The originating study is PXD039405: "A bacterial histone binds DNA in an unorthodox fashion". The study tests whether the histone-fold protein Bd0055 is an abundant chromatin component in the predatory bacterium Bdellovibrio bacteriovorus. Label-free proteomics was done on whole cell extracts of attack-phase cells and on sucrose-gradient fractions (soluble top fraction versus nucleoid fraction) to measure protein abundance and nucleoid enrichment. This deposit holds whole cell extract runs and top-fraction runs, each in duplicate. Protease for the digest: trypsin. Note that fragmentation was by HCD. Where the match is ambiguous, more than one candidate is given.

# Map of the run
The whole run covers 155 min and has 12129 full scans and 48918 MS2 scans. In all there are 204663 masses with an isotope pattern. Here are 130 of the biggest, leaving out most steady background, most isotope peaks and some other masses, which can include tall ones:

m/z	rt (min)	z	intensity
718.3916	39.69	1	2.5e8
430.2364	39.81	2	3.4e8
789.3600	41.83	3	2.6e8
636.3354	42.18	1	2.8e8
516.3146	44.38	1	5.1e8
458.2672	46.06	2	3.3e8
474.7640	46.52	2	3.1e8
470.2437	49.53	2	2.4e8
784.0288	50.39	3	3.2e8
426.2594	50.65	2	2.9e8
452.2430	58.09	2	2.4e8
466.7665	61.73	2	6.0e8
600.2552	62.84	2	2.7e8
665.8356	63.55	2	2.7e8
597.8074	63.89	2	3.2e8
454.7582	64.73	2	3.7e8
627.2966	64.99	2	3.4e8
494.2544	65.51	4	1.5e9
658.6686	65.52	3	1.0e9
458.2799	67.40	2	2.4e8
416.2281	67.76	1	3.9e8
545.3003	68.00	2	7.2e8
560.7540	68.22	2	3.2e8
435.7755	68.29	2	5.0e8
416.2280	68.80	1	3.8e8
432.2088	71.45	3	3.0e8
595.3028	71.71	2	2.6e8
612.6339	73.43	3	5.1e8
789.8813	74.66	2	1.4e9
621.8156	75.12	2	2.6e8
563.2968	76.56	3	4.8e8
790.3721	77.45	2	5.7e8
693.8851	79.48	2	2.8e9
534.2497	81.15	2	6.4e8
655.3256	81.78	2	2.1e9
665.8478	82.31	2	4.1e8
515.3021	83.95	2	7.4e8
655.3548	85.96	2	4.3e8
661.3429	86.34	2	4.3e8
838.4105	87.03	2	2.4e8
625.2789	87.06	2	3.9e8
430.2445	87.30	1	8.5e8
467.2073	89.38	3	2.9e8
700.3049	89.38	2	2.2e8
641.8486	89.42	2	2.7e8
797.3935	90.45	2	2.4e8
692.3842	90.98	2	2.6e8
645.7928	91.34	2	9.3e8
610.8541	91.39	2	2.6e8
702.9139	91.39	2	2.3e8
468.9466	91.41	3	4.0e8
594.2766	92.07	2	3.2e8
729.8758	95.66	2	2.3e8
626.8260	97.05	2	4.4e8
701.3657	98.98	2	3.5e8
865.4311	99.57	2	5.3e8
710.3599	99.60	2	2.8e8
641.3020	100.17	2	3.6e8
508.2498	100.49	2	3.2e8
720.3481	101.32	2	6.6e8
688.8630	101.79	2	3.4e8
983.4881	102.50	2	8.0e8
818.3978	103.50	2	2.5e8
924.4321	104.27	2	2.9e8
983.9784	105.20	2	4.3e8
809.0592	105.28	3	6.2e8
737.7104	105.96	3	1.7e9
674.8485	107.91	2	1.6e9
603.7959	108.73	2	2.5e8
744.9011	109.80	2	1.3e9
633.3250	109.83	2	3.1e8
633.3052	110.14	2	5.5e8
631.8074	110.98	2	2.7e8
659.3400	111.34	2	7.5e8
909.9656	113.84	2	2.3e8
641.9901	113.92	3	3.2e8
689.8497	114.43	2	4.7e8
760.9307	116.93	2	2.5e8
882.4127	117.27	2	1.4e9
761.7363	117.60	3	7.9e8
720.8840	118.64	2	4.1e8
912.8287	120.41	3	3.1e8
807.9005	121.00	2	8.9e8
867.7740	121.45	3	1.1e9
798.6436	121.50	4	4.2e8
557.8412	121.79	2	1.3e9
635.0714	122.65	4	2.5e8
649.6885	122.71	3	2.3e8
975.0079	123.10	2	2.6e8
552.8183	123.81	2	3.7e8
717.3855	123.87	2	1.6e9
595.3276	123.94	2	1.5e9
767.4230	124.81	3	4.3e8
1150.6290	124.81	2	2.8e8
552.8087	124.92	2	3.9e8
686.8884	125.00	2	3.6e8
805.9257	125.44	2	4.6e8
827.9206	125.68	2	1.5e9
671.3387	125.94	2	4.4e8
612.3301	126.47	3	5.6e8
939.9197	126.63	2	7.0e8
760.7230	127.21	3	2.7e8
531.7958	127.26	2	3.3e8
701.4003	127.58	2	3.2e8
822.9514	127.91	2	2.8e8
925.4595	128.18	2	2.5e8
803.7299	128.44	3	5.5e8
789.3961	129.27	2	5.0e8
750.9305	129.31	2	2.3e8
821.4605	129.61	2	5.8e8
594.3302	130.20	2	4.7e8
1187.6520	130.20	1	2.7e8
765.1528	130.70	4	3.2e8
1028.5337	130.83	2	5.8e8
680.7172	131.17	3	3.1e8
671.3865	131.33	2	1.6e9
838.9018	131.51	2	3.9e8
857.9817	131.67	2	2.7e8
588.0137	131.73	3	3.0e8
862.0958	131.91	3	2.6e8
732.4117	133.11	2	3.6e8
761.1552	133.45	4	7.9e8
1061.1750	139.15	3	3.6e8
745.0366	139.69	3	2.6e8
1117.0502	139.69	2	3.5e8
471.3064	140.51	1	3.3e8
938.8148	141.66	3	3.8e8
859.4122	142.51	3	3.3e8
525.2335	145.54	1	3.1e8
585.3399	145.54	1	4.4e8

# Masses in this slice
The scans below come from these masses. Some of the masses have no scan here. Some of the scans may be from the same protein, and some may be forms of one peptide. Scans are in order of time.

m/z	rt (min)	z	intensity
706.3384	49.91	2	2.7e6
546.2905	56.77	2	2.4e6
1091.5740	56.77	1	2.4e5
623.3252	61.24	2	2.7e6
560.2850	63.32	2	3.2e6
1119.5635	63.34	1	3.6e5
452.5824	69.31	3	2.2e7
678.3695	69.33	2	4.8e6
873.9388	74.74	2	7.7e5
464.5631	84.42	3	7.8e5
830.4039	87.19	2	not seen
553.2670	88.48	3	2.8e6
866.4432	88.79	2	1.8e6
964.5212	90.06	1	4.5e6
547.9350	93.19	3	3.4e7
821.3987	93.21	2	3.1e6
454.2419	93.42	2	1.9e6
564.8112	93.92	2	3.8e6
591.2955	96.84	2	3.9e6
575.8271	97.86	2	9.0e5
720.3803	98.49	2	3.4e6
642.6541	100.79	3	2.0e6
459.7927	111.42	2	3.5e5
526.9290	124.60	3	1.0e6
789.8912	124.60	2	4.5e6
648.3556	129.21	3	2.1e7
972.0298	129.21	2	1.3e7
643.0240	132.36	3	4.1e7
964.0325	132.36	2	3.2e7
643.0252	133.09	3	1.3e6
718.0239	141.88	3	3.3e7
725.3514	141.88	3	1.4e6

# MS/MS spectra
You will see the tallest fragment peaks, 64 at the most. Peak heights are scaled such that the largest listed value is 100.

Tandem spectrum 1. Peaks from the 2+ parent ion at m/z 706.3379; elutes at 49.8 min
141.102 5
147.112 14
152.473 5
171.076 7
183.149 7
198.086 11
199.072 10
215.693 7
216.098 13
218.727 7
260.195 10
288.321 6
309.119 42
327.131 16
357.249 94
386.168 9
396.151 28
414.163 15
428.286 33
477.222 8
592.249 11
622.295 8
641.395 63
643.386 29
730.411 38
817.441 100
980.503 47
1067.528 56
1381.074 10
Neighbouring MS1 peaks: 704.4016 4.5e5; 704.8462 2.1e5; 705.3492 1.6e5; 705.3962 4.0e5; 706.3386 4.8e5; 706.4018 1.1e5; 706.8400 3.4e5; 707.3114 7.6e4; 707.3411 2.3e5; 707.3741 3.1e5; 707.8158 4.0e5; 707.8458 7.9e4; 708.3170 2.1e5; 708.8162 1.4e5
Peak assignments: 147.112 y1 +K, 260.195 y2 +L, 357.249 y3 +P, 428.286 y4 +A, 730.411 y7 +SSQ, 817.441 y8 +S, 980.503 y9 +Y, 1067.528 y10 +S, 199.072 b2-H2O, 327.131 b3-H2O, 414.163 b4-H2O, 198.086 SQ-H2O internal, 216.098 SQ internal
Sequences that fit:
  ESQSYSSSQAPLK (prob. 0.99)
Protein: Sensory/regulatory protein RpfC (Bd3430, Q6MHV5)

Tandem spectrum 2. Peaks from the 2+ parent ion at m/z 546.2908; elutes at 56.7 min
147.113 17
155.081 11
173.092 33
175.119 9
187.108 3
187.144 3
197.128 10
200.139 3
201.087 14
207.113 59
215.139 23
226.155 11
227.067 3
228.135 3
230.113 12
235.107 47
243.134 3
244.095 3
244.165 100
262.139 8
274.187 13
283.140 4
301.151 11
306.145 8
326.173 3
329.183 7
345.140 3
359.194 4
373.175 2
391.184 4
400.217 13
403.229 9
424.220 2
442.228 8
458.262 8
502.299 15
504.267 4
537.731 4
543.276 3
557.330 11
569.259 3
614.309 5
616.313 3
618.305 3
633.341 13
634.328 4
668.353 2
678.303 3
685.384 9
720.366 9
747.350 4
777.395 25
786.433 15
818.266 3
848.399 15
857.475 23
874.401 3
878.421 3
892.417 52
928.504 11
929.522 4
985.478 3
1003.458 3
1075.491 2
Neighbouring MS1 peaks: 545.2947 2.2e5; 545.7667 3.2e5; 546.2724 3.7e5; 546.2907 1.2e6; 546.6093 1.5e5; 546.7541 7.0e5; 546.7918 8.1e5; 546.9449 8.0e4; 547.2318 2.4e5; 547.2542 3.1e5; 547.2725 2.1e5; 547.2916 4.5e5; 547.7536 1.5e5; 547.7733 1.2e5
Peak assignments: 147.113 y1 +K, 244.165 y2 +P, 359.194 y3 +D, 458.262 y4 +V, 557.330 y5 +V, 685.384 y6 +Q, 786.433 y7 +T, 857.475 y8 +A, 928.504 y9 +A, 235.107 b2 +YA, 306.145 b3 +A, 634.328 b6 +TQV, 848.399 b8 +VD, 226.155 y2-H2O, 668.353 y6-NH3, 616.313 b6-H2O, 207.113 a2, 155.081 AT-H2O internal, 173.092 AT internal, 200.139 QV-CO internal, 228.135 QV internal, 230.113 TQ internal, 283.140 ATQ-H2O internal, 301.151 ATQ internal, 329.183 TQV internal, 400.217 ATQV internal, 442.228 QVVD internal
Sequences that fit:
  YAATQVVDPK (prob. 0.99)
Protein: Sensory/regulatory protein RpfC (Bd3430, Q6MHV5)
Looks chimeric with: AEDGSMVEVR (2+), giving 175.119 y1, 201.087 b2, 274.187 y2, 403.229 y3, 502.299 y4, 633.341 y5, 720.366 y6, 777.395 y7, 892.417 y8

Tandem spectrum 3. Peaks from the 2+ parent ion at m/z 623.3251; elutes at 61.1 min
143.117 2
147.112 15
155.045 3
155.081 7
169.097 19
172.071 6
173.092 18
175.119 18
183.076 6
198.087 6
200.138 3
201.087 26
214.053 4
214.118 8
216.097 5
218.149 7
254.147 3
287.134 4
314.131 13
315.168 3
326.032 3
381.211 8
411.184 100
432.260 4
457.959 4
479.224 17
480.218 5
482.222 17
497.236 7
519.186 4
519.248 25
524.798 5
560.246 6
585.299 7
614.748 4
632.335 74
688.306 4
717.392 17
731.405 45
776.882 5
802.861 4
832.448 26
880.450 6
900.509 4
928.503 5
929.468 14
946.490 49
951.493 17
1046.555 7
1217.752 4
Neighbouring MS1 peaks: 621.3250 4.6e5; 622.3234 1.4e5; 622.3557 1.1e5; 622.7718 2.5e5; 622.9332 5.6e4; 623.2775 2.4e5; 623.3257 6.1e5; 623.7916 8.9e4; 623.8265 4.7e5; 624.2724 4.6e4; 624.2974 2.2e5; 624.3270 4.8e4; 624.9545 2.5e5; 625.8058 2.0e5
Peak assignments: 175.119 y1 +R, 519.248 y4 +TNE, 632.335 y5 +I, 731.405 y6 +V, 832.448 y7 +T, 946.490 y8 +N, 201.087 b2 +EA, 287.134 y2-NH3, 929.468 y8-NH3, 183.076 b2-H2O, 497.236 b5-H2O, 173.092 a2, 198.087 NT-H2O internal, 214.118 VN internal, 216.097 NT internal, 315.168 VNT internal
Sequences that fit:
  EAVNTVITNER (prob. 0.99)
Protein: Sensory/regulatory protein RpfC (Bd3430, Q6MHV5)

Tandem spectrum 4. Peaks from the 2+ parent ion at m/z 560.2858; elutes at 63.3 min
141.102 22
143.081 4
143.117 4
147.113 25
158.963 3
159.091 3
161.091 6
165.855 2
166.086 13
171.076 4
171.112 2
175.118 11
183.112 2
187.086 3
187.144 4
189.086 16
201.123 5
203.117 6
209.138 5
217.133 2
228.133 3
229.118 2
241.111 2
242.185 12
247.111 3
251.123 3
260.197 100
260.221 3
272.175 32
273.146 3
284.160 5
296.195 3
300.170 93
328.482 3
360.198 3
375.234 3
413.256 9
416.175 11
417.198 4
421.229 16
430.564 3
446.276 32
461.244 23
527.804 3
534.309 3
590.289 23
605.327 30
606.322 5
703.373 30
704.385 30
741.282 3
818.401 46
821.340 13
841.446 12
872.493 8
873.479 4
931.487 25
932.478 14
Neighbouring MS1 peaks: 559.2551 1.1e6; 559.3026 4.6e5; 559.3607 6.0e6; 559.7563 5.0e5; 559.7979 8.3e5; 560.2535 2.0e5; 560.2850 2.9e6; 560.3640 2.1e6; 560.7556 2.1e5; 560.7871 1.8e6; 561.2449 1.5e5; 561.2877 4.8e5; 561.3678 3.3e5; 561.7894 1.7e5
Peak assignments: 175.118 y1 +R, 360.198 y3 +GQ, 461.244 y4 +T, 590.289 y5 +E, 703.373 y6 +L, 818.401 y7 +D, 931.487 y8 +L, 189.086 b2 +ST, 417.198 b4 +LD, 171.076 b2-H2O, 284.160 b3-H2O, 161.091 a2, 416.175 ETGQ internal
Sequences that fit:
  STLDLETGQR (prob. 0.99)
Protein: Sensory/regulatory protein RpfC (Bd3430, Q6MHV5)

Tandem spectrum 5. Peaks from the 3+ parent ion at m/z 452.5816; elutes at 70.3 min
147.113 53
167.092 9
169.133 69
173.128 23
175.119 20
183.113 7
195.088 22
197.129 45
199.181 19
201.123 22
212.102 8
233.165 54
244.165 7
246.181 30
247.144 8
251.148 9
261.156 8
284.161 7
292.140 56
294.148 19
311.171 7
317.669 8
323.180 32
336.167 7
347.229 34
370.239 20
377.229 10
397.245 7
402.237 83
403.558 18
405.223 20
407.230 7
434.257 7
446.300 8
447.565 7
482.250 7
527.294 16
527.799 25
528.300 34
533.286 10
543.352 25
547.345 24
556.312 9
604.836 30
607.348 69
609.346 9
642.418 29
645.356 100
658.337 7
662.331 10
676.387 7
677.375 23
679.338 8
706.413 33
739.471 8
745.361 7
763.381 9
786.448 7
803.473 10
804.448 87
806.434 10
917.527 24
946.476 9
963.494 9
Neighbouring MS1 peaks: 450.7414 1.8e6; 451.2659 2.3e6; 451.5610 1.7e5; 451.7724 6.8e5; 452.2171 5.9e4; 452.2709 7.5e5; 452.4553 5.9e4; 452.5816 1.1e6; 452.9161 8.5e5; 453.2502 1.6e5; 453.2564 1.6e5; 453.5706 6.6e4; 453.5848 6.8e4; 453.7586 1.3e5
Peak assignments: 147.113 y1 +K, 246.181 y2 +V, 347.229 y3 +T, 446.300 y4 +V, 547.345 y5 +T, 676.387 y6 +E, 804.448 y8 +GA, 917.527 y9 +L, 527.799 y10++ +H, 556.312 y11++ +G, 604.836 y12++ +P, 403.558 y12+++, 292.140 PGH internal, 405.223 PGHL internal, 533.286 PGHLGA internal
Sequences that fit:
  FPGHLGAETVTVK (prob. 0.99)
Protein: Large ribosomal subunit protein uL3 (rplC, Q6MJ15)

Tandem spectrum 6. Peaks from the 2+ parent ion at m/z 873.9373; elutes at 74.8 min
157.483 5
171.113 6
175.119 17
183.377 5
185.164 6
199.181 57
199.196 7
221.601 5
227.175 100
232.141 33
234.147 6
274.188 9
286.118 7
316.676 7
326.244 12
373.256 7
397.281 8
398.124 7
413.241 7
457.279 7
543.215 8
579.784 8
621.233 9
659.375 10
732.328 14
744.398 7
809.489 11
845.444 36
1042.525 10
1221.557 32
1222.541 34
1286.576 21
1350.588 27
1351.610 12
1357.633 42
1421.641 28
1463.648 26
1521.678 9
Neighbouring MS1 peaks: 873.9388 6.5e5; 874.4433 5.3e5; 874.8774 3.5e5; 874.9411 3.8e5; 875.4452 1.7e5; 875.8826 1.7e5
Peak assignments: 175.119 y1 +R, 274.188 y2 +V, 373.256 y3 +V, 744.398 y6 +NQE, 845.444 y7 +T, 1221.557 y10 +DNM[+15.9949], 1350.588 y11 +E, 1421.641 y12 +A, 227.175 b2 +IL, 326.244 b3 +V, 397.281 b4 +A, 1042.525 y9-CH4SO, 1357.633 y12-CH4SO, 199.181 a2, 171.113 VA internal, 413.241 LVAE internal
Sequences that fit:
  ILVAEDNM[+15.9949]TNQEVVR (prob. 0.99)
Protein: Sensory/regulatory protein RpfC (Bd3430, Q6MHV5)

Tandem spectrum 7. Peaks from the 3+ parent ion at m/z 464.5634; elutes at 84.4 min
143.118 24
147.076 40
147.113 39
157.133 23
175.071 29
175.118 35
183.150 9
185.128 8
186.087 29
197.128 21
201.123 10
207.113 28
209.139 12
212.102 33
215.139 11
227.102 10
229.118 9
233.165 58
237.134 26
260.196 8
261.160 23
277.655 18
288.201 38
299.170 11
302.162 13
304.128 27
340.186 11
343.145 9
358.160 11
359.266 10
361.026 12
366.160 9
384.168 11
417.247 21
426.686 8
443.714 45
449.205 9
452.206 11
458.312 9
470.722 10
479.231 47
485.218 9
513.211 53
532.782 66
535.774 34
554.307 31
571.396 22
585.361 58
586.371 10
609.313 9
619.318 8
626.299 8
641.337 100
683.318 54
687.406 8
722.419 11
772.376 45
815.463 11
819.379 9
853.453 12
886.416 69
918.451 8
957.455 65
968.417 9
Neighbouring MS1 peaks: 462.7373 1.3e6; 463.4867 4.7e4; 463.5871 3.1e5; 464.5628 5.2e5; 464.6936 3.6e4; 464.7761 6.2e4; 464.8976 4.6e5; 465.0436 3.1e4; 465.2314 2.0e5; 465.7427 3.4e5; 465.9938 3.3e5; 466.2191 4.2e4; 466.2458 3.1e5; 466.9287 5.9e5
Peak assignments: 175.118 y1 +R, 288.201 y2 +I, 417.247 y3 +E, 554.307 y4 +H, 277.655 y4++, 641.337 y5 +S, 772.376 y6 +M, 886.416 y7 +N, 443.714 y7++, 957.455 y8 +A, 479.231 y8++, 535.774 y9++ +L, 609.313 y10++ +F, 175.071 b2 +SS, 470.722 y8-NH3++, 304.128 b3-H2O, 147.076 a2, 157.133 LA-CO internal, 185.128 LA internal, 186.087 AN internal, 233.165 FL-CO internal, 261.160 FL internal, 299.170 LAN internal
Sequences that fit:
  SSFLANMSHEIR (prob. 0.99)
Protein: Sensory/regulatory protein RpfC (Bd3430, Q6MHV5)

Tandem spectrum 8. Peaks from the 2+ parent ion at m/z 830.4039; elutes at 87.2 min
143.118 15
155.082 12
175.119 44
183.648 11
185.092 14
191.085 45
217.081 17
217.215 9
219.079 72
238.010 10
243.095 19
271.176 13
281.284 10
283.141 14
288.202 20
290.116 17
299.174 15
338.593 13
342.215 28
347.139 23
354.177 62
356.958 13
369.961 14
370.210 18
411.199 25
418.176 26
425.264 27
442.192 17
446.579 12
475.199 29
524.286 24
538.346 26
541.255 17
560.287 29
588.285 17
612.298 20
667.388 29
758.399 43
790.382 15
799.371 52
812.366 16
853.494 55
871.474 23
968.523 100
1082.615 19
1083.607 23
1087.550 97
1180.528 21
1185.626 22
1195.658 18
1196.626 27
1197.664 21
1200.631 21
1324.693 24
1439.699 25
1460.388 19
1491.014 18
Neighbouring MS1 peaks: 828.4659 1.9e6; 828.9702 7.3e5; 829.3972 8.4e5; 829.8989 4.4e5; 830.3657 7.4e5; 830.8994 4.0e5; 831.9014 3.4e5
Peak assignments: 175.119 y1 +R, 288.202 y2 +L, 425.264 y3 +H, 538.346 y4 +I, 667.388 y5 +E, 853.494 y7 +SV, 968.523 y8 +D, 1195.658 y10 +NL, 1324.693 y11 +E, 1439.699 y12 +D, 219.079 b2 +M[+15.9949]A, 271.176 y2-NH3, 155.082 b2-CH4SO, 191.085 a2
Sequences that fit:
  M[+15.9949]ADENLDSVEIHLR as its M+2 isotope (prob. 0.90)
Protein: HAMP domain-containing protein (Bd2998, Q6MIZ6)

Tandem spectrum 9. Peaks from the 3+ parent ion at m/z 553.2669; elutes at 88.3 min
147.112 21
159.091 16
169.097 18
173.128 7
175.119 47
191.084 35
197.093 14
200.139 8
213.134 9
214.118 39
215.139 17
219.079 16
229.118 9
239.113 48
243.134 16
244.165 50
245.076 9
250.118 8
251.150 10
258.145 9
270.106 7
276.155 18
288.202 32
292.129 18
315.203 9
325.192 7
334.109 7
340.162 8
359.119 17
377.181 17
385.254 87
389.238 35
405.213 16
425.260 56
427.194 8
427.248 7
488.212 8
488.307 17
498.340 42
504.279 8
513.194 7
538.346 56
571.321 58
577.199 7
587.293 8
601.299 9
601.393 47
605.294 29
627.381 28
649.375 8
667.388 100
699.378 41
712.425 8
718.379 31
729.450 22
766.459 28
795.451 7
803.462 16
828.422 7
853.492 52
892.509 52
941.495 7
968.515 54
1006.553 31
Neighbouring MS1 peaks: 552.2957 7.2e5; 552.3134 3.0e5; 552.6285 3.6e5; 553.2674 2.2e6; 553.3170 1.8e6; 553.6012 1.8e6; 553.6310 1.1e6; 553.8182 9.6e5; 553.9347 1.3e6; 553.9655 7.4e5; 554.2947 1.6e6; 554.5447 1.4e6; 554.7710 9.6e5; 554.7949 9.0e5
Peak assignments: 175.119 y1 +R, 288.202 y2 +L, 425.260 y3 +H, 213.134 y3++, 538.346 y4 +I, 667.388 y5 +E, 766.459 y6 +V, 853.492 y7 +S, 427.248 y7++, 968.515 y8 +D, 219.079 b2 +M[+15.9949]A, 334.109 b3 +D, 577.199 b5 +EN, 649.375 y5-H2O, 325.192 y5-H2O++, 270.106 b3-CH4SO, 513.194 b5-CH4SO, 191.084 a2, 359.119 DEN internal
Sequences that fit:
  M[+15.9949]ADENLDSVEIHLR (prob. 0.99)
Protein: HAMP domain-containing protein (Bd2998, Q6MIZ6)

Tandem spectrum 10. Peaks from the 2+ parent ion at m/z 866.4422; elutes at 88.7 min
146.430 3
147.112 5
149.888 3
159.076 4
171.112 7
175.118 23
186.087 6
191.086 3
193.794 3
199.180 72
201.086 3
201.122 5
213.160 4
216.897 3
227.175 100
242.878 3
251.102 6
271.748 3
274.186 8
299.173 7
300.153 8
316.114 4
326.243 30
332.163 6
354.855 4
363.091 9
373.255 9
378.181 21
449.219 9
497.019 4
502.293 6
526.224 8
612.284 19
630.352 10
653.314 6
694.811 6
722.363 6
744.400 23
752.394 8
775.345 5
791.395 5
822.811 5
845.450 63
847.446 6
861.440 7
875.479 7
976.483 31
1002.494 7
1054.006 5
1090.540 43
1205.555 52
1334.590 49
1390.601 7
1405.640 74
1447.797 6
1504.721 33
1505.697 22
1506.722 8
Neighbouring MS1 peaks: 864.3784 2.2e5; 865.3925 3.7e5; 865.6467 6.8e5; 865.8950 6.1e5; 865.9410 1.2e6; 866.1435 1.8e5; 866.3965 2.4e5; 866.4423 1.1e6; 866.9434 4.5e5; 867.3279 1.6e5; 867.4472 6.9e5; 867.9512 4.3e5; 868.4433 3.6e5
Peak assignments: 175.118 y1 +R, 274.186 y2 +V, 373.255 y3 +V, 502.293 y4 +E, 630.352 y5 +Q, 744.400 y6 +N, 845.450 y7 +T, 976.483 y8 +M, 1090.540 y9 +N, 1205.555 y10 +D, 1334.590 y11 +E, 1405.640 y12 +A, 1504.721 y13 +V, 227.175 b2 +IL, 326.243 b3 +V, 694.811 y12-NH3++, 199.180 a2, 171.112 VA internal, 201.086 AE internal, 213.160 LV internal, 300.153 VAE internal, 316.114 AED internal
Sequences that fit:
  ILVAEDNMTNQEVVR as its M+1 isotope (prob. 0.99)
Protein: Sensory/regulatory protein RpfC (Bd3430, Q6MHV5)

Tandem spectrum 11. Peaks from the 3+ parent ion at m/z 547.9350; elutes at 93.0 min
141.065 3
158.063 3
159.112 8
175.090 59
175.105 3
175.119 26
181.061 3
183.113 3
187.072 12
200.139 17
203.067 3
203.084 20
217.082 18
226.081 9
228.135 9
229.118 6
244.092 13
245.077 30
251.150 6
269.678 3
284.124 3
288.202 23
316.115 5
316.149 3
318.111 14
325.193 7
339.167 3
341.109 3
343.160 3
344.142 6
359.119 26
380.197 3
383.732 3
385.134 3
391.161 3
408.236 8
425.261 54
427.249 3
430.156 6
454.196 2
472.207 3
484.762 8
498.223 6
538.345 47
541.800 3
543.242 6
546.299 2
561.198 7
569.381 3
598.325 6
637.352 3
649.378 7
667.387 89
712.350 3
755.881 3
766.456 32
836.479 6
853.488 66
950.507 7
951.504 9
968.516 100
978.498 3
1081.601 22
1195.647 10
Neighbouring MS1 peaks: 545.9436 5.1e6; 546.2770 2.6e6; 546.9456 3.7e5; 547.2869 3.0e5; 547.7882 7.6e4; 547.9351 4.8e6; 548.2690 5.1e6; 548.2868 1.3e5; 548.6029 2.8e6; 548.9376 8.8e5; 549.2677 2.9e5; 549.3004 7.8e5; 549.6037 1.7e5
Compared with scan 9, this peptide measures about 16.00 Da lighter. Shared peaks include scan 9's y2, y3, y4, y5, y6, y7, y7++ and y8. Moved by the same mass: scan 9's b2 to 203.084, b3 to 318.111, b5 to 561.198.
Peak assignments: 175.119 y1 +R, 288.202 y2 +L, 425.261 y3 +H, 538.345 y4 +I, 269.678 y4++, 667.387 y5 +E, 766.456 y6 +V, 383.732 y6++, 853.488 y7 +S, 427.249 y7++, 968.516 y8 +D, 484.762 y8++, 1081.601 y9 +L, 1195.647 y10 +N, 598.325 y10++, 755.881 y13++ +ADE, 203.084 b2 +MA, 318.111 b3 +D, 561.198 b5 +EN, 408.236 y3-NH3, 649.378 y5-H2O, 325.193 y5-H2O++, 950.507 y8-H2O, 175.090 a2, 187.072 AD internal, 200.139 NL-CO internal, 203.067 DS internal, 217.082 DE-CO internal, 226.081 EN-H2O internal, 228.135 NL internal, 229.118 LD internal, 244.092 EN internal, 245.077 DE internal, 251.150 IH internal, 316.115 ADE internal, 316.149 LDS internal, 341.109 DEN-H2O internal, 343.160 NLD internal, 359.119 DEN internal, 430.156 ADEN internal, 472.207 DENL internal
Sequences that fit:
  MADENLDSVEIHLR (prob. 0.99)
Protein: HAMP domain-containing protein (Bd2998, Q6MIZ6)

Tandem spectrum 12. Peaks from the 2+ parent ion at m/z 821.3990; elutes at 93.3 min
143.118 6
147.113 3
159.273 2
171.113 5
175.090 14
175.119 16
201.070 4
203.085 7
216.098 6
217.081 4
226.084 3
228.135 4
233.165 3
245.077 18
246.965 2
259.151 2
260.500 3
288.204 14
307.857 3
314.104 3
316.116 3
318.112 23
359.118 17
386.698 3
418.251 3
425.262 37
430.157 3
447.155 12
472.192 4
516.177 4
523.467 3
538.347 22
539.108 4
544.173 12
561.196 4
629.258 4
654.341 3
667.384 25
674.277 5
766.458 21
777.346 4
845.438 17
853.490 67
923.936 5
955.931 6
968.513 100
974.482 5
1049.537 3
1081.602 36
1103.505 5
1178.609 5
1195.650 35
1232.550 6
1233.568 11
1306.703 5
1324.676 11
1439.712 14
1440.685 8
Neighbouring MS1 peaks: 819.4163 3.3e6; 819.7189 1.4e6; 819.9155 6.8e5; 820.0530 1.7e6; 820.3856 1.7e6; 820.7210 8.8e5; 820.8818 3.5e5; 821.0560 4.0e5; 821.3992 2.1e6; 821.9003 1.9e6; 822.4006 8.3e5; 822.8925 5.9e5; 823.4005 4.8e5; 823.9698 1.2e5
The same neutral mass as scan 11, in a different charge state and at about the same time. Shared peaks include scan 11's y3, y4, y5, y6, y7, y8, y9 and y10.
Peak assignments: 175.119 y1 +R, 288.204 y2 +L, 425.262 y3 +H, 538.347 y4 +I, 667.384 y5 +E, 766.458 y6 +V, 853.490 y7 +S, 968.513 y8 +D, 1081.602 y9 +L, 1195.650 y10 +N, 1324.676 y11 +E, 1439.712 y12 +D, 203.085 b2 +MA, 318.112 b3 +D, 447.155 b4 +E, 561.196 b5 +N, 674.277 b6 +L, 1178.609 y10-NH3, 544.173 b5-NH3, 175.090 a2, 217.081 DE-CO internal, 228.135 NL internal, 245.077 DE internal, 316.116 ADE internal, 359.118 DEN internal, 430.157 ADEN internal
Sequences that fit:
  MADENLDSVEIHLR (prob. 0.99)
Protein: HAMP domain-containing protein (Bd2998, Q6MIZ6)

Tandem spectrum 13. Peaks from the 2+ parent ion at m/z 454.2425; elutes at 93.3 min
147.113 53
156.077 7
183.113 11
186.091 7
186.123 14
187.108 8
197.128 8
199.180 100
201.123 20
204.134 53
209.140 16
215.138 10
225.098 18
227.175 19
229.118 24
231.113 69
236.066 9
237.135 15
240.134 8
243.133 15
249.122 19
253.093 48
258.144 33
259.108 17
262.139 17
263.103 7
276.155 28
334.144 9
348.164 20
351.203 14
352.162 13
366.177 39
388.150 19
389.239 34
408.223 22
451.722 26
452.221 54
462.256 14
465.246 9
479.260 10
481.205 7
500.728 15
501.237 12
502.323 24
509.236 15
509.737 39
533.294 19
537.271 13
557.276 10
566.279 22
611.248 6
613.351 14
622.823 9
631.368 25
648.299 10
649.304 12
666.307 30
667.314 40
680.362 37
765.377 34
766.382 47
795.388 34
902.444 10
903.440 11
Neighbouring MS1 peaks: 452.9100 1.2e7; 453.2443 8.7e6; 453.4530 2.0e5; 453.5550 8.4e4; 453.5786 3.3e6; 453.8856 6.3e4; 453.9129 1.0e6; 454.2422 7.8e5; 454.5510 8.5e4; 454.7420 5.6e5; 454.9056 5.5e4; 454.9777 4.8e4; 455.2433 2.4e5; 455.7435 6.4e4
Peak assignments: 147.113 y1 +K, 276.155 y2 +E, 389.239 y3 +L, 502.323 y4 +L, 631.368 y5 +E, 258.144 y2-H2O, 613.351 y5-H2O, 259.108 b2-H2O, 388.150 b3-H2O, 501.237 b4-H2O, 249.122 a2
Sequences that fit:
  EFELLEK (prob. 0.99)
Protein: Sensory/regulatory protein RpfC (Bd3430, Q6MHV5)

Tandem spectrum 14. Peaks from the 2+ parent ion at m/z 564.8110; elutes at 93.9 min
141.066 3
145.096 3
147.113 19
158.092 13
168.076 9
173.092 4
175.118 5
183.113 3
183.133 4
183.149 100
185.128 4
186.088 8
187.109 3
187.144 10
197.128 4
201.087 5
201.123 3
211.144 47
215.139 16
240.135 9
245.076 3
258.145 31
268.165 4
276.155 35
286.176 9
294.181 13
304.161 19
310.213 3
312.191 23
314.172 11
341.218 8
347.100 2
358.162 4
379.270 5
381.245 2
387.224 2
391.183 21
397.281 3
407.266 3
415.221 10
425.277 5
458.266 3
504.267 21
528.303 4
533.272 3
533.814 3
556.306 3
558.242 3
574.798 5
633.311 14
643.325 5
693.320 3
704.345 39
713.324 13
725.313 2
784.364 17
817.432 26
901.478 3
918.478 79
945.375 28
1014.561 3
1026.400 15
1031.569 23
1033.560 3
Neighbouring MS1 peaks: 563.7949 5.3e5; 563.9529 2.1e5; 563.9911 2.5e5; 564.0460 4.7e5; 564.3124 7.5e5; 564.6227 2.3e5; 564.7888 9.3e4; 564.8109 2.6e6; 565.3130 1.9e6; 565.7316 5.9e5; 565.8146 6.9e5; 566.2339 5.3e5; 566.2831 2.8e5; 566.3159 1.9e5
Peak assignments: 147.113 y1 +K, 276.155 y2 +E, 391.183 y3 +D, 504.267 y4 +L, 633.311 y5 +E, 704.345 y6 +A, 817.432 y7 +L, 918.478 y8 +T, 1031.569 y9 +L, 211.144 b2 +PL, 312.191 b3 +T, 425.277 b4 +L, 258.145 y2-H2O, 294.181 b3-H2O, 407.266 b4-H2O, 183.149 a2, 397.281 a4, 173.092 AE-CO internal, 185.128 LA internal, 187.144 LT-CO internal, 197.128 LT-H2O internal, 201.087 AE internal, 215.139 LT internal, 245.076 DE internal, 268.165 TLA-H2O internal, 286.176 TLA internal, 314.172 LAE internal, 358.162 ELD internal, 415.221 TLAE internal
Sequences that fit:
  PLTLAELDEK (prob. 0.99)
Protein: Sensory/regulatory protein RpfC (Bd3430, Q6MHV5)

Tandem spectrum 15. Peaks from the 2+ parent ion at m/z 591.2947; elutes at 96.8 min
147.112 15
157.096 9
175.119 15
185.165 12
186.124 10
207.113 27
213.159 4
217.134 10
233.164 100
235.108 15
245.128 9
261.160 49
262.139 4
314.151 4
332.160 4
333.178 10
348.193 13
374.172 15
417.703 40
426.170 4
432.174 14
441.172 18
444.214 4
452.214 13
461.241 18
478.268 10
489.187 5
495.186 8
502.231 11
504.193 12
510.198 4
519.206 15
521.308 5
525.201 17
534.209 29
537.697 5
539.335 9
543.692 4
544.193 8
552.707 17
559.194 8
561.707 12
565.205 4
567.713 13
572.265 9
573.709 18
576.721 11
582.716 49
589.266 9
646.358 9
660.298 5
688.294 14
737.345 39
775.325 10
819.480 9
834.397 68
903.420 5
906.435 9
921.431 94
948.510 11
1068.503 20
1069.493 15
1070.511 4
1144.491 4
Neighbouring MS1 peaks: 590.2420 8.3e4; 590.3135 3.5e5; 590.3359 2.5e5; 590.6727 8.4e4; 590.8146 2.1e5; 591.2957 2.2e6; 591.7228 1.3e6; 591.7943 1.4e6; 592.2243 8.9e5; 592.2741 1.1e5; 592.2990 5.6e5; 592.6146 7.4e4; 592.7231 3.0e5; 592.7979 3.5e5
Peak assignments: 147.112 y1 +K, 262.139 y2 +D, 333.178 y3 +A, 461.241 y4 +Q, 737.345 y6 +FE, 834.397 y7 +P, 417.703 y7++, 921.431 y8 +S, 1068.503 y9 +F, 261.160 b2 +IF, 348.193 b3 +S, 444.214 y4-NH3, 572.265 y5-H2O, 452.214 y8-H2O++, 903.420 b8-NH3, 233.164 a2, 207.113 FS-CO internal, 217.134 PF-CO internal, 235.108 FS internal, 245.128 PF internal, 314.151 FSP-H2O internal, 332.160 FSP internal, 374.172 PFE internal, 502.231 PFEQ internal, 688.294 PFEQAD internal
Sequences that fit:
  IFSPFEQADK (prob. 0.99)
Protein: Sensory/regulatory protein RpfC (Bd3430, Q6MHV5)

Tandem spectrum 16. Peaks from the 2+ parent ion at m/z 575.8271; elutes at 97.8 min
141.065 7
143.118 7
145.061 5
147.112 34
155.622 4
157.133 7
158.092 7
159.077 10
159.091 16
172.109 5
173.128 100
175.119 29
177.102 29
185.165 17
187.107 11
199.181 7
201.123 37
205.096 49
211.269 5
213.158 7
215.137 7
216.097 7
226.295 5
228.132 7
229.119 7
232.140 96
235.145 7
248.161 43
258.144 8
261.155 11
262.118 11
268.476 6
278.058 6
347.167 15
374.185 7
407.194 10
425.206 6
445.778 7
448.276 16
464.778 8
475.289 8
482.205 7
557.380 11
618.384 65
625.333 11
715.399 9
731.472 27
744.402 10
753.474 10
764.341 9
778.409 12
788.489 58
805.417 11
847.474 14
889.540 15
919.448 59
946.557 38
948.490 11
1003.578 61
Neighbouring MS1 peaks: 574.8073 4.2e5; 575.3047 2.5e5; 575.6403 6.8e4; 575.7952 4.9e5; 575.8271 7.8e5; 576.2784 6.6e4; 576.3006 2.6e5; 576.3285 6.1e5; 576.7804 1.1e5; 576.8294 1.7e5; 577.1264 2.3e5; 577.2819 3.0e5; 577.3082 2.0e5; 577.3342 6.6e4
Peak assignments: 147.112 y1 +K, 248.161 y2 +T, 448.276 y4 +SI, 618.384 y6 +GL, 731.472 y7 +L, 788.489 y8 +G, 889.540 y9 +T, 946.557 y10 +G, 1003.578 y11 +G, 205.096 b2 +FG, 262.118 b3 +G, 464.778 y10-H2O++, 177.102 a2, 141.065 GT-H2O internal, 159.077 GT internal, 173.128 LS-CO internal, 201.123 LS internal, 215.137 IT internal, 216.097 GGT internal, 228.132 GLG internal, 258.144 GLS internal
Sequences that fit:
  FGGTGLGLSITK (prob. 0.99)
Protein: Sensory/regulatory protein RpfC (Bd3430, Q6MHV5)

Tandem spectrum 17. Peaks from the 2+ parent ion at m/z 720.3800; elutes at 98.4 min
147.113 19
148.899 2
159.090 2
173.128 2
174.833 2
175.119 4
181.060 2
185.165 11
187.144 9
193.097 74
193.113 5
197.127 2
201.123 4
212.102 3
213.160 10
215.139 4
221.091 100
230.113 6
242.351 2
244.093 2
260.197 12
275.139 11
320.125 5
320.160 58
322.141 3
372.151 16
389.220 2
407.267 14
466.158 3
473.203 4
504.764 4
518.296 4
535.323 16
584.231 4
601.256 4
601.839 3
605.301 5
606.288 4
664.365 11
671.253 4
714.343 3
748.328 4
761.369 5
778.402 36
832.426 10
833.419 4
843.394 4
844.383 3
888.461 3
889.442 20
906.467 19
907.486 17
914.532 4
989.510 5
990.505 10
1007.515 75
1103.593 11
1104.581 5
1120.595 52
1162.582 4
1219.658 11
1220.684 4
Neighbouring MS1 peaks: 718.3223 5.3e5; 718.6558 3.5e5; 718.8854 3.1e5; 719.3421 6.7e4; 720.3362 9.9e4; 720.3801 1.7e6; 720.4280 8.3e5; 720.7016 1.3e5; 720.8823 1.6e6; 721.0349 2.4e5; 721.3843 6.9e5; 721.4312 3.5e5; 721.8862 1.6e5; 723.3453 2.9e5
Peak assignments: 147.113 y1 +K, 260.197 y2 +L, 407.267 y3 +F, 535.323 y4 +Q, 664.365 y5 +E, 778.402 y6 +N, 906.467 y7 +Q, 1007.515 y8 +T, 1120.595 y9 +L, 1219.658 y10 +V, 221.091 b2 +GY, 320.160 b3 +V, 518.296 y4-NH3, 888.461 y7-H2O, 889.442 y7-NH3, 989.510 y8-H2O, 193.097 a2, 185.165 VL-CO internal, 187.144 LT-CO internal, 197.127 LT-H2O internal, 212.102 TQ-H2O internal, 213.160 VL internal, 215.139 LT internal, 230.113 TQ internal, 244.093 NE internal, 372.151 QNE internal, 389.220 QFL internal
Sequences that fit:
  GYVLTQNEQFLK (prob. 0.99)
Protein: Sensory/regulatory protein RpfC (Bd3430, Q6MHV5)

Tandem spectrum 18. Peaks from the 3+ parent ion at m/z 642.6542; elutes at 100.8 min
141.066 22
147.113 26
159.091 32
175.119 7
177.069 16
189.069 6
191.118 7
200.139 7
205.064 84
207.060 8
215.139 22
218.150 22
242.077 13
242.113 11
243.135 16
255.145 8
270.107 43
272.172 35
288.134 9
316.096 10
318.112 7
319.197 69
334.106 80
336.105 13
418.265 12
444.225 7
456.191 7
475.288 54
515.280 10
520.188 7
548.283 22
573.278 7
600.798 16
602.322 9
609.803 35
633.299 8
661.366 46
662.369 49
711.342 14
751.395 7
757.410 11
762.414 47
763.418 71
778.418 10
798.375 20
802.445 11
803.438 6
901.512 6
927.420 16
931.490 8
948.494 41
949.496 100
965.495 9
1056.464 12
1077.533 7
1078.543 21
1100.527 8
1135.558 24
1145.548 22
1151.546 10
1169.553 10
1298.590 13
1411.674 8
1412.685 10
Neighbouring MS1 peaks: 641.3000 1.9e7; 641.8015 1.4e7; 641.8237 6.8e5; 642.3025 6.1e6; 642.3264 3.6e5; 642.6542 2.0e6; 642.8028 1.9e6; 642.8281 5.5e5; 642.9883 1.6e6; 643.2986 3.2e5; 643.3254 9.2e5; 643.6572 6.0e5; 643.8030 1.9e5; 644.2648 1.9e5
Peak assignments: 175.119 y1 +R, 272.172 y2 +P, 548.283 y4 +FE, 711.342 y5 +Y, 798.375 y6 +S, 927.420 y7 +E, 1056.464 y8 +E, 1169.553 y9 +L, 1298.590 y10 +E, 1411.674 y11 +L, 243.135 b2 +IE, 515.280 b5 +SGK, 757.410 b7 +LE, 255.145 y2-NH3, 1151.546 y9-H2O, 215.139 a2, 1412.685 y11 isotope
Sequences that fit:
  IESGKLELEESYFEPR (prob. 0.99)
Protein: Sensory/regulatory protein RpfC (Bd3430, Q6MHV5)
Looks chimeric with: M[+15.9949]GEWTWGVTAK (2+), giving 147.113 y1, 205.064 b2, 218.150 y2, 319.197 y3, 334.106 b3, 418.265 y4, 475.288 y5, 520.188 b4, 661.366 y6, 762.414 y7, 948.494 y8, 1077.533 y9

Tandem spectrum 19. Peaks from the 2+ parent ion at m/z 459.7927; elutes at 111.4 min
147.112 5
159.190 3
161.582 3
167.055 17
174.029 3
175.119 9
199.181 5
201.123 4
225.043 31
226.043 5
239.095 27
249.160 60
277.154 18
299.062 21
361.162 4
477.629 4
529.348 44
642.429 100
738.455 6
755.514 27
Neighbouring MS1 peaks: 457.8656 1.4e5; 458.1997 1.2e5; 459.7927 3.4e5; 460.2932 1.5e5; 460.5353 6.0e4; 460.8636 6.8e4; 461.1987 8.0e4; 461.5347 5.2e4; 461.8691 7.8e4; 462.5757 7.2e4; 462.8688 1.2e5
Peak assignments: 175.119 y1 +R, 529.348 y4 +LQL, 642.429 y5 +L, 755.514 y6 +L, 277.154 b2 +YL, 249.160 a2
Sequences that fit:
  YLLLQLR (prob. 0.98)
Protein: Sensory/regulatory protein RpfC (Bd3430, Q6MHV5)

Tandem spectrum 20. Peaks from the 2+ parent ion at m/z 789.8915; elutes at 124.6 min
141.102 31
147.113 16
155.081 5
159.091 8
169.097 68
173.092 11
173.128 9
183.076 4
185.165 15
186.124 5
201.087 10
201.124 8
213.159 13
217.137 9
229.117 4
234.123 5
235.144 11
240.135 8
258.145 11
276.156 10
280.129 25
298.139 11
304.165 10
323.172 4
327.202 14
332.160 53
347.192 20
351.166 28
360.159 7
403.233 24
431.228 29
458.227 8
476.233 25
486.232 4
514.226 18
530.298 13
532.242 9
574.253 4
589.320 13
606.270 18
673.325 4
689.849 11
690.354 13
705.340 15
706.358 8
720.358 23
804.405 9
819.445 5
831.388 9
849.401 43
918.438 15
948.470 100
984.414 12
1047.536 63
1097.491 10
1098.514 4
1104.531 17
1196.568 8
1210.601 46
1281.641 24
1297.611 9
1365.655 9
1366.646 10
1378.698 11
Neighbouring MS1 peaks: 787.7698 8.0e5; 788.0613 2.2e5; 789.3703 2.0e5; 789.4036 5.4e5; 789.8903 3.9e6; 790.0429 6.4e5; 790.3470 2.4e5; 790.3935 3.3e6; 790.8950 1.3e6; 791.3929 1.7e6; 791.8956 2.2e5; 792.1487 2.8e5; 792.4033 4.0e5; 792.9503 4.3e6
Peak assignments: 147.113 y1 +K, 276.156 y2 +E, 347.192 y3 +A, 476.233 y4 +E, 589.320 y5 +I, 720.358 y6 +M, 849.401 y7 +E, 948.470 y8 +V, 1047.536 y9 +V, 1210.601 y10 +Y, 1281.641 y11 +A, 1378.698 y12 +P, 689.849 y12++, 201.087 b2 +EA, 298.139 b3 +P, 532.242 b5 +AY, 258.145 y2-H2O, 458.227 y4-H2O, 831.388 y7-H2O, 183.076 b2-H2O, 280.129 b3-H2O, 351.166 b4-H2O, 514.226 b5-H2O, 173.092 a2, 141.102 AP-CO internal, 169.097 AP internal, 201.124 VE-CO internal, 229.117 VE internal, 240.135 APA internal, 332.160 PAY internal, 360.159 VEM internal, 431.228 PAYV internal, 530.298 PAYVV internal, 690.354 y12++ isotope
Sequences that fit:
  EAPAYVVEMIEAEK (prob. 0.99)
Protein: Sensory/regulatory protein RpfC (Bd3430, Q6MHV5)

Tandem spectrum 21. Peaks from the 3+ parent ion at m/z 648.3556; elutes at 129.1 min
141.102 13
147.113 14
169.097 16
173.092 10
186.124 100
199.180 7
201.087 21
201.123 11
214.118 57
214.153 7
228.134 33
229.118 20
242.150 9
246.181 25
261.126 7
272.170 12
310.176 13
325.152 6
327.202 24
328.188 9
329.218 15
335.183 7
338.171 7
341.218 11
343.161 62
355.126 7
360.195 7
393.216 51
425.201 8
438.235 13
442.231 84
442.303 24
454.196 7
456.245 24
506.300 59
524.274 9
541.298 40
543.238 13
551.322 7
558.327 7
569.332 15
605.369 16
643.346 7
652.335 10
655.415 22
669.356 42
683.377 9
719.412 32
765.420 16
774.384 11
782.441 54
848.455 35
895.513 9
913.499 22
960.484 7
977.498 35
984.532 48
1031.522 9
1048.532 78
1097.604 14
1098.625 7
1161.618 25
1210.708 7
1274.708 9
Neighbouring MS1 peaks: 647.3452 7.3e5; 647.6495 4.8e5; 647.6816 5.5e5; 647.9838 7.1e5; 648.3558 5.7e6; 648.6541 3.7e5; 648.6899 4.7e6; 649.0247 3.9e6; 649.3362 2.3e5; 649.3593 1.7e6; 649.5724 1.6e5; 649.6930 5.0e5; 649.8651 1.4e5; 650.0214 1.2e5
Peak assignments: 147.113 y1 +K, 246.181 y2 +V, 393.216 y3 +M[+15.9949], 506.300 y4 +L, 605.369 y5 +V, 719.412 y6 +N, 848.455 y7 +E, 977.498 y8 +E, 1048.532 y9 +A, 1161.618 y10 +I, 1274.708 y11 +I, 214.118 b2 +NV, 343.161 b3 +E, 442.231 b4 +V, 541.298 b5 +V, 669.356 b6 +Q, 782.441 b7 +I, 329.218 y3-CH4SO, 442.303 y4-CH4SO, 655.415 y6-CH4SO, 913.499 y8-CH4SO, 984.532 y9-CH4SO, 1210.708 y11-CH4SO, 325.152 b3-H2O, 425.201 b4-NH3, 524.274 b5-NH3, 652.335 b6-NH3, 765.420 b7-NH3, 186.124 a2, 173.092 AE-CO internal, 201.087 AE internal, 201.123 VE-CO internal, 214.153 QI-CO internal, 228.134 VQ internal, 229.118 VE internal, 242.150 QI internal, 261.126 LM[+15.9949] internal, 310.176 VEV-H2O internal, 327.202 VVQ internal, 328.188 VEV internal, 341.218 VQI internal, 360.195 VLM[+15.9949] internal, 456.245 EVVQ internal
Sequences that fit:
  NVEVVQIIAEENVLM[+15.9949]VK (prob. 0.99)
Protein: Large ribosomal subunit protein uL3 (rplC, Q6MJ15)

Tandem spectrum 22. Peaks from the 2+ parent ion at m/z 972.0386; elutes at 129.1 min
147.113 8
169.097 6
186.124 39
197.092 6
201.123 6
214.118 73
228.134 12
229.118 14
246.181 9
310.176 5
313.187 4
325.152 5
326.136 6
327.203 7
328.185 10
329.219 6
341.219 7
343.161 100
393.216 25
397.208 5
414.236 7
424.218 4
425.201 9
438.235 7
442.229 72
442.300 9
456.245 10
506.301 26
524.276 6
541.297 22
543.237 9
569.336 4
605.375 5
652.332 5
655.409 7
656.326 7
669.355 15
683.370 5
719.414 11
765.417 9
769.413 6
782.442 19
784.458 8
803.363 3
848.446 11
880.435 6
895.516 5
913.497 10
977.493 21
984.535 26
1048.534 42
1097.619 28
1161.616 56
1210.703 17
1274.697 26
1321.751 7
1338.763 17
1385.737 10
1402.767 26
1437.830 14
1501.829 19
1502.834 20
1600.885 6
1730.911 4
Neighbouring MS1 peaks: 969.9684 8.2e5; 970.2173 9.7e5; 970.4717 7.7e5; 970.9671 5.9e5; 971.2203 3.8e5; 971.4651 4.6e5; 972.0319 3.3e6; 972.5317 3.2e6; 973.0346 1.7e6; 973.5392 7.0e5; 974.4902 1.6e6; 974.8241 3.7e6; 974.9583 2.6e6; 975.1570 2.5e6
The same neutral mass as scan 21, in a different charge state and at about the same time. Recurring here: scan 21's y3, y4, y6, y7, y8, y9, y10 and y11.
Peak assignments: 147.113 y1 +K, 246.181 y2 +V, 393.216 y3 +M[+15.9949], 506.301 y4 +L, 719.414 y6 +NV, 848.446 y7 +E, 977.493 y8 +E, 1048.534 y9 +A, 1161.616 y10 +I, 1274.697 y11 +I, 1402.767 y12 +Q, 1501.829 y13 +V, 1600.885 y14 +V, 214.118 b2 +NV, 343.161 b3 +E, 442.229 b4 +V, 541.297 b5 +V, 669.355 b6 +Q, 782.442 b7 +I, 895.516 b8 +I, 329.219 y3-CH4SO, 442.300 y4-CH4SO, 655.409 y6-CH4SO, 784.458 y7-CH4SO, 913.497 y8-CH4SO, 984.535 y9-CH4SO, 1097.619 y10-CH4SO, 1210.703 y11-CH4SO, 1338.763 y12-CH4SO, 1385.737 y12-NH3, 1437.830 y13-CH4SO, 197.092 b2-NH3, 325.152 b3-H2O, 326.136 b3-NH3, 424.218 b4-H2O, 425.201 b4-NH3, 524.276 b5-NH3, 652.332 b6-NH3, 765.417 b7-NH3, 186.124 a2, 414.236 a4, 201.123 VE-CO internal, 228.134 VQ internal, 229.118 VE internal, 310.176 VEV-H2O internal, 327.203 VVQ internal, 328.185 VEV internal, 341.219 VQI internal, 456.245 EVVQ internal, 1502.834 y13 isotope
Sequences that fit:
  NVEVVQIIAEENVLM[+15.9949]VK (prob. 0.90)
Protein: Large ribosomal subunit protein uL3 (rplC, Q6MJ15)

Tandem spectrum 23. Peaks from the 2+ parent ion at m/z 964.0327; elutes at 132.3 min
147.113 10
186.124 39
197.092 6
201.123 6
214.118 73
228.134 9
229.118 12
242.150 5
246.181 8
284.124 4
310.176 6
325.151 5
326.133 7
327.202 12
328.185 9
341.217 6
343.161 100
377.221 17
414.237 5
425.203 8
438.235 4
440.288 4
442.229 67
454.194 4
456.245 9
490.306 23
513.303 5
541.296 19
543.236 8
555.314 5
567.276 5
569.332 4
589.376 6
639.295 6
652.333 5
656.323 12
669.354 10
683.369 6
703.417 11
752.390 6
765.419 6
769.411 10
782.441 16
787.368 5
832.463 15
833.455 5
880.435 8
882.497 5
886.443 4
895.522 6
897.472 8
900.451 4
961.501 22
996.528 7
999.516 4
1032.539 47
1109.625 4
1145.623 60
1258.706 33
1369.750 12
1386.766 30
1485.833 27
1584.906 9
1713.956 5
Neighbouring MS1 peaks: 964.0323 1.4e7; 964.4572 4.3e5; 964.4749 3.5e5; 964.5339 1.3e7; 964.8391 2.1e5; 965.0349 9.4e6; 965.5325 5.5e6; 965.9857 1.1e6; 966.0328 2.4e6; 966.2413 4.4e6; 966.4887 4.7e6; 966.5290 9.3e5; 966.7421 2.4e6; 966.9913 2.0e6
Compared with scan 21, the neutral mass is about 15.99 Da lighter. Recurring here: that scan's b2, b3, b4, b5, b6, b7, y1 and y2. Shifted by that mass: scan 21's y3 to 377.221, y4 to 490.306, y5 to 589.376, y6 to 703.417, y7 to 832.463.
Peak assignments: 147.113 y1 +K, 246.181 y2 +V, 377.221 y3 +M, 490.306 y4 +L, 589.376 y5 +V, 703.417 y6 +N, 832.463 y7 +E, 961.501 y8 +E, 1032.539 y9 +A, 1145.623 y10 +I, 1258.706 y11 +I, 1386.766 y12 +Q, 1485.833 y13 +V, 1584.906 y14 +V, 1713.956 y15 +E, 214.118 b2 +NV, 343.161 b3 +E, 442.229 b4 +V, 541.296 b5 +V, 669.354 b6 +Q, 782.441 b7 +I, 895.522 b8 +I, 1369.750 y12-NH3, 197.092 b2-NH3, 325.151 b3-H2O, 326.133 b3-NH3, 425.203 b4-NH3, 652.333 b6-NH3, 765.419 b7-NH3, 186.124 a2, 414.237 a4, 513.303 a5, 201.123 VE-CO internal, 228.134 VQ internal, 229.118 VE internal, 242.150 QI internal, 310.176 VEV-H2O internal, 327.202 VVQ internal, 328.185 VEV internal, 341.217 VQI internal, 440.288 VVQI internal, 456.245 EVVQ internal
Sequences that fit:
  NVEVVQIIAEENVLMVK (prob. 0.99)
Protein: Large ribosomal subunit protein uL3 (rplC, Q6MJ15)

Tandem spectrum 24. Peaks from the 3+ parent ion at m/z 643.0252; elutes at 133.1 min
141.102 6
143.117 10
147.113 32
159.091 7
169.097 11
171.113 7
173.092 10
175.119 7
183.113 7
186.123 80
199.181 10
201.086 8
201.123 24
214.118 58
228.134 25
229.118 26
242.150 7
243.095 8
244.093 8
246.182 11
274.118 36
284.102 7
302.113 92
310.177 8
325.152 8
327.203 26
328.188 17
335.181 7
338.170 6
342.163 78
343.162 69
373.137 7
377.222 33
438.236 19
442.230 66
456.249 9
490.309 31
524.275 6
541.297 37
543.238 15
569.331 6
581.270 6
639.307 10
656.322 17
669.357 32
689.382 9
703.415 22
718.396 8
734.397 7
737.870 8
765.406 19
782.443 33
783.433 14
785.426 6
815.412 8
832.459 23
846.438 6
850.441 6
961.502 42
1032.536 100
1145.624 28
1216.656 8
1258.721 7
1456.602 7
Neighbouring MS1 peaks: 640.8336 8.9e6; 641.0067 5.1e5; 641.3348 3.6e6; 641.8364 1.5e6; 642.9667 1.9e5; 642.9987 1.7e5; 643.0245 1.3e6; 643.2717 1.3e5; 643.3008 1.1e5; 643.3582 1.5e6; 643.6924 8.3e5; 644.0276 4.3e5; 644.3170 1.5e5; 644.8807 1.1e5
Same neutral mass as scan 23, in a different charge state. Recurring here: that scan's y2, y3, y4, y6, y7, y8, y9 and y10.
Peak assignments: 147.113 y1 +K, 246.182 y2 +V, 377.222 y3 +M, 490.309 y4 +L, 703.415 y6 +NV, 832.459 y7 +E, 961.502 y8 +E, 1032.536 y9 +A, 1145.624 y10 +I, 214.118 b2 +NV, 343.162 b3 +E, 442.230 b4 +V, 541.297 b5 +V, 669.357 b6 +Q, 782.443 b7 +I, 325.152 b3-H2O, 524.275 b5-NH3, 186.123 a2, 173.092 AE-CO internal, 201.086 AE internal, 201.123 VE-CO internal, 228.134 VQ internal, 229.118 VE internal, 242.150 QI internal, 244.093 EN internal, 310.177 VEV-H2O internal, 327.203 VVQ internal, 328.188 VEV internal, 373.137 EEN internal
Sequences that fit:
  NVEVVQIIAEENVLMVK (prob. 0.99)
Protein: Large ribosomal subunit protein uL3 (rplC, Q6MJ15)

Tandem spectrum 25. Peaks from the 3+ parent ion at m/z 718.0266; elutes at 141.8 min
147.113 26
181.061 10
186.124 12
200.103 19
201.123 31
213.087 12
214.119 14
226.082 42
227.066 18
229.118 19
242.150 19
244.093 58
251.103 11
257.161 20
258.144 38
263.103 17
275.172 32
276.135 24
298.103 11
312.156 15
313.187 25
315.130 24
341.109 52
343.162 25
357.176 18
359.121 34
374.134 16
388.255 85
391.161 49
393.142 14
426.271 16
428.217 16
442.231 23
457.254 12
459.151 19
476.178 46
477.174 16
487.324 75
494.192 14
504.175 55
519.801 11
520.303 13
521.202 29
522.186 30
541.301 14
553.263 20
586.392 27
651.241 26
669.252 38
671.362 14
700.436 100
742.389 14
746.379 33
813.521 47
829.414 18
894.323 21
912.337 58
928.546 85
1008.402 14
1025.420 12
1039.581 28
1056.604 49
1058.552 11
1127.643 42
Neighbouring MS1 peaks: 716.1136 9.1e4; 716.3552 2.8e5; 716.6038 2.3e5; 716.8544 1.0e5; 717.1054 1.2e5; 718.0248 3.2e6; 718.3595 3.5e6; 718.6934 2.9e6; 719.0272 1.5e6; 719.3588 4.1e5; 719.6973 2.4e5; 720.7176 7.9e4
Peak assignments: 147.113 y1 +K, 275.172 y2 +Q, 388.255 y3 +L, 487.324 y4 +V, 586.392 y5 +V, 700.436 y6 +N, 813.521 y7 +I, 928.546 y8 +D, 1056.604 y9 +Q, 1127.643 y10 +A, 244.093 b2 +EN, 359.121 b3 +D, 522.186 b4 +Y, 669.252 b5 +F, 912.337 b7 +QD, 1025.420 b8 +L, 257.161 y2-H2O, 258.144 y2-NH3, 1039.581 y9-NH3, 519.801 y9-H2O++, 226.082 b2-H2O, 227.066 b2-NH3, 341.109 b3-H2O, 504.175 b4-H2O, 651.241 b5-H2O, 894.323 b7-H2O, 1008.402 b8-NH3, 494.192 a4, 186.124 NV-CO internal, 200.103 AQ internal, 201.123 DL-CO internal, 214.119 NV internal, 229.118 DL internal, 242.150 LQ internal, 276.135 FQ internal, 313.187 LAQ internal, 315.130 AQD internal, 343.162 DIN internal, 357.176 QDL internal, 391.161 FQD internal, 393.142 NDY internal, 426.271 INVV internal, 428.217 QDLA internal, 442.231 DINV internal, 520.303 y9-H2O++ isotope
Sequences that fit:
  ENDYFQDLAQDINVVLQK (prob. 0.99)
Protein: HAMP domain-containing protein (Bd2998, Q6MIZ6)

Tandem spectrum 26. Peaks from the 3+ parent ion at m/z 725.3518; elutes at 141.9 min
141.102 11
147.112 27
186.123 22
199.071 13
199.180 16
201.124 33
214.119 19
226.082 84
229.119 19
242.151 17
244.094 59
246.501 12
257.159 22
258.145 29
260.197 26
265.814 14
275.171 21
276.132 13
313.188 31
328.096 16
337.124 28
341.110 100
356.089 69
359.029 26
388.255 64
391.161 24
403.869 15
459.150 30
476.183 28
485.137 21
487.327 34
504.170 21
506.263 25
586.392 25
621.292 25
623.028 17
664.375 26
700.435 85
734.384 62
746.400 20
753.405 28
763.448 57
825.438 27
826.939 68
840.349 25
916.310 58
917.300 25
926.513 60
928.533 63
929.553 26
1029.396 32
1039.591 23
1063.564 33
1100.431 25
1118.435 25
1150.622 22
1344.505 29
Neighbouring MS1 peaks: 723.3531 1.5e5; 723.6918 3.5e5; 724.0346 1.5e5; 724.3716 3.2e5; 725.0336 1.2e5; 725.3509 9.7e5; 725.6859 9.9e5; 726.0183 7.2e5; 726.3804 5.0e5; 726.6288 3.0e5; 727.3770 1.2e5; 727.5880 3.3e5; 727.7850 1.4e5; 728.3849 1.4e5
Against scan 25, this peptide measures about 21.98 Da heavier. Shared peaks include scan 25's b2, y1, y2, y3, y4, y5, y6 and y8.
Peak assignments: 147.112 y1 +K, 275.171 y2 +Q, 388.255 y3 +L, 487.327 y4 +V, 586.392 y5 +V, 700.435 y6 +N, 928.533 y8 +DI, 753.405 y13++, 826.939 y14++ +F, 244.094 b2 +EN, 1118.435 b9, 257.159 y2-H2O, 258.145 y2-NH3, 1039.591 y9-NH3, 226.082 b2-H2O, 341.110 b3-H2O, 504.170 b4-H2O, 916.310 b7-H2O, 917.300 b7-NH3, 1029.396 b8-H2O, 1100.431 b9-H2O, 1344.505 b11-NH3, 186.123 NV-CO internal, 201.124 DI-CO internal, 214.119 NV internal, 229.119 DI internal, 242.151 LQ internal, 276.132 FQ internal, 313.188 LAQ internal
Sequences that fit:
  ENDYFQDLAQDINVVLQK + a sodium ion in place of a proton (+21.982 Da) (site open) (prob. 0.90)
Protein: HAMP domain-containing protein (Bd2998, Q6MIZ6)

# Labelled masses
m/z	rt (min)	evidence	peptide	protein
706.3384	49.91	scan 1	ESQSYSSSQAPLK	Sensory/regulatory protein RpfC (Q6MHV5)
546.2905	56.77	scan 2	YAATQVVDPK	Sensory/regulatory protein RpfC (Q6MHV5)
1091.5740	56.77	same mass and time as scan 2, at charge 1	YAATQVVDPK	Sensory/regulatory protein RpfC (Q6MHV5)
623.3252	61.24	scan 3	EAVNTVITNER	Sensory/regulatory protein RpfC (Q6MHV5)
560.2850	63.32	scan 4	STLDLETGQR	Sensory/regulatory protein RpfC (Q6MHV5)
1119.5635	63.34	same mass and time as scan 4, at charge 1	STLDLETGQR	Sensory/regulatory protein RpfC (Q6MHV5)
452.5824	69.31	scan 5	FPGHLGAETVTVK	rplC
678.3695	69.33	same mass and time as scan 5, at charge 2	FPGHLGAETVTVK	rplC
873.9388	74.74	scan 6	ILVAEDNM[+15.9949]TNQEVVR	Sensory/regulatory protein RpfC (Q6MHV5)
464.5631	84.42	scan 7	SSFLANMSHEIR	Sensory/regulatory protein RpfC (Q6MHV5)
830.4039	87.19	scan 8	M[+15.9949]ADENLDSVEIHLR as its M+2 isotope	HAMP domain-containing protein (Q6MIZ6)
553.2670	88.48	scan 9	M[+15.9949]ADENLDSVEIHLR	HAMP domain-containing protein (Q6MIZ6)
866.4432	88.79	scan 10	ILVAEDNMTNQEVVR as its M+1 isotope	Sensory/regulatory protein RpfC (Q6MHV5)
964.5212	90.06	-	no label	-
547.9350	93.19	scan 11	MADENLDSVEIHLR	HAMP domain-containing protein (Q6MIZ6)
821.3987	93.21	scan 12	MADENLDSVEIHLR	HAMP domain-containing protein (Q6MIZ6)
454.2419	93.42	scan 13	EFELLEK	Sensory/regulatory protein RpfC (Q6MHV5)
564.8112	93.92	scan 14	PLTLAELDEK	Sensory/regulatory protein RpfC (Q6MHV5)
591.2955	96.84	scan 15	IFSPFEQADK	Sensory/regulatory protein RpfC (Q6MHV5)
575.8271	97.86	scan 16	FGGTGLGLSITK	Sensory/regulatory protein RpfC (Q6MHV5)
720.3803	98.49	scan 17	GYVLTQNEQFLK	Sensory/regulatory protein RpfC (Q6MHV5)
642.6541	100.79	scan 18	IESGKLELEESYFEPR	Sensory/regulatory protein RpfC (Q6MHV5)
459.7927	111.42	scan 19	YLLLQLR	Sensory/regulatory protein RpfC (Q6MHV5)
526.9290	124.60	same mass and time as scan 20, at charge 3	EAPAYVVEMIEAEK	Sensory/regulatory protein RpfC (Q6MHV5)
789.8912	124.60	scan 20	EAPAYVVEMIEAEK	Sensory/regulatory protein RpfC (Q6MHV5)
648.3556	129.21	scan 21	NVEVVQIIAEENVLM[+15.9949]VK	rplC
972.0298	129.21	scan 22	NVEVVQIIAEENVLM[+15.9949]VK	rplC
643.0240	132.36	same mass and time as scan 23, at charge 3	NVEVVQIIAEENVLMVK	rplC
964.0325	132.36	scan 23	NVEVVQIIAEENVLMVK	rplC
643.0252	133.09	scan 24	NVEVVQIIAEENVLMVK	rplC
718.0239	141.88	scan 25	ENDYFQDLAQDINVVLQK	HAMP domain-containing protein (Q6MIZ6)
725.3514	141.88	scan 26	ENDYFQDLAQDINVVLQK + a sodium ion in place of a proton (+21.982 Da) (site open)	HAMP domain-containing protein (Q6MIZ6)

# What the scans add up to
- Scans 1, 2, 3, 4, 6, 7, 10, 13, 14, 15, 16, 17, 18, 19 and 20: 14 peptides of Sensory/regulatory protein RpfC (Bd3430, Q6MHV5). These scans cover residues 58-79, 91-97, 156-166, 234-245, 294-309, 404-413, 419-430, 472-499, 588-597, 607-616, 643-656 and 703-709 of its 734 residues.
- Scans 5, 21, 22, 23 and 24: 2 peptides of Large ribosomal subunit protein uL3 (rplC, Q6MJ15). These scans cover residues 175-204 of its 220 residues.
- Scans 8, 9, 11, 12, 25 and 26: 2 peptides of HAMP domain-containing protein (Bd2998, Q6MIZ6). These scans cover residues 111-142 of its 145 residues.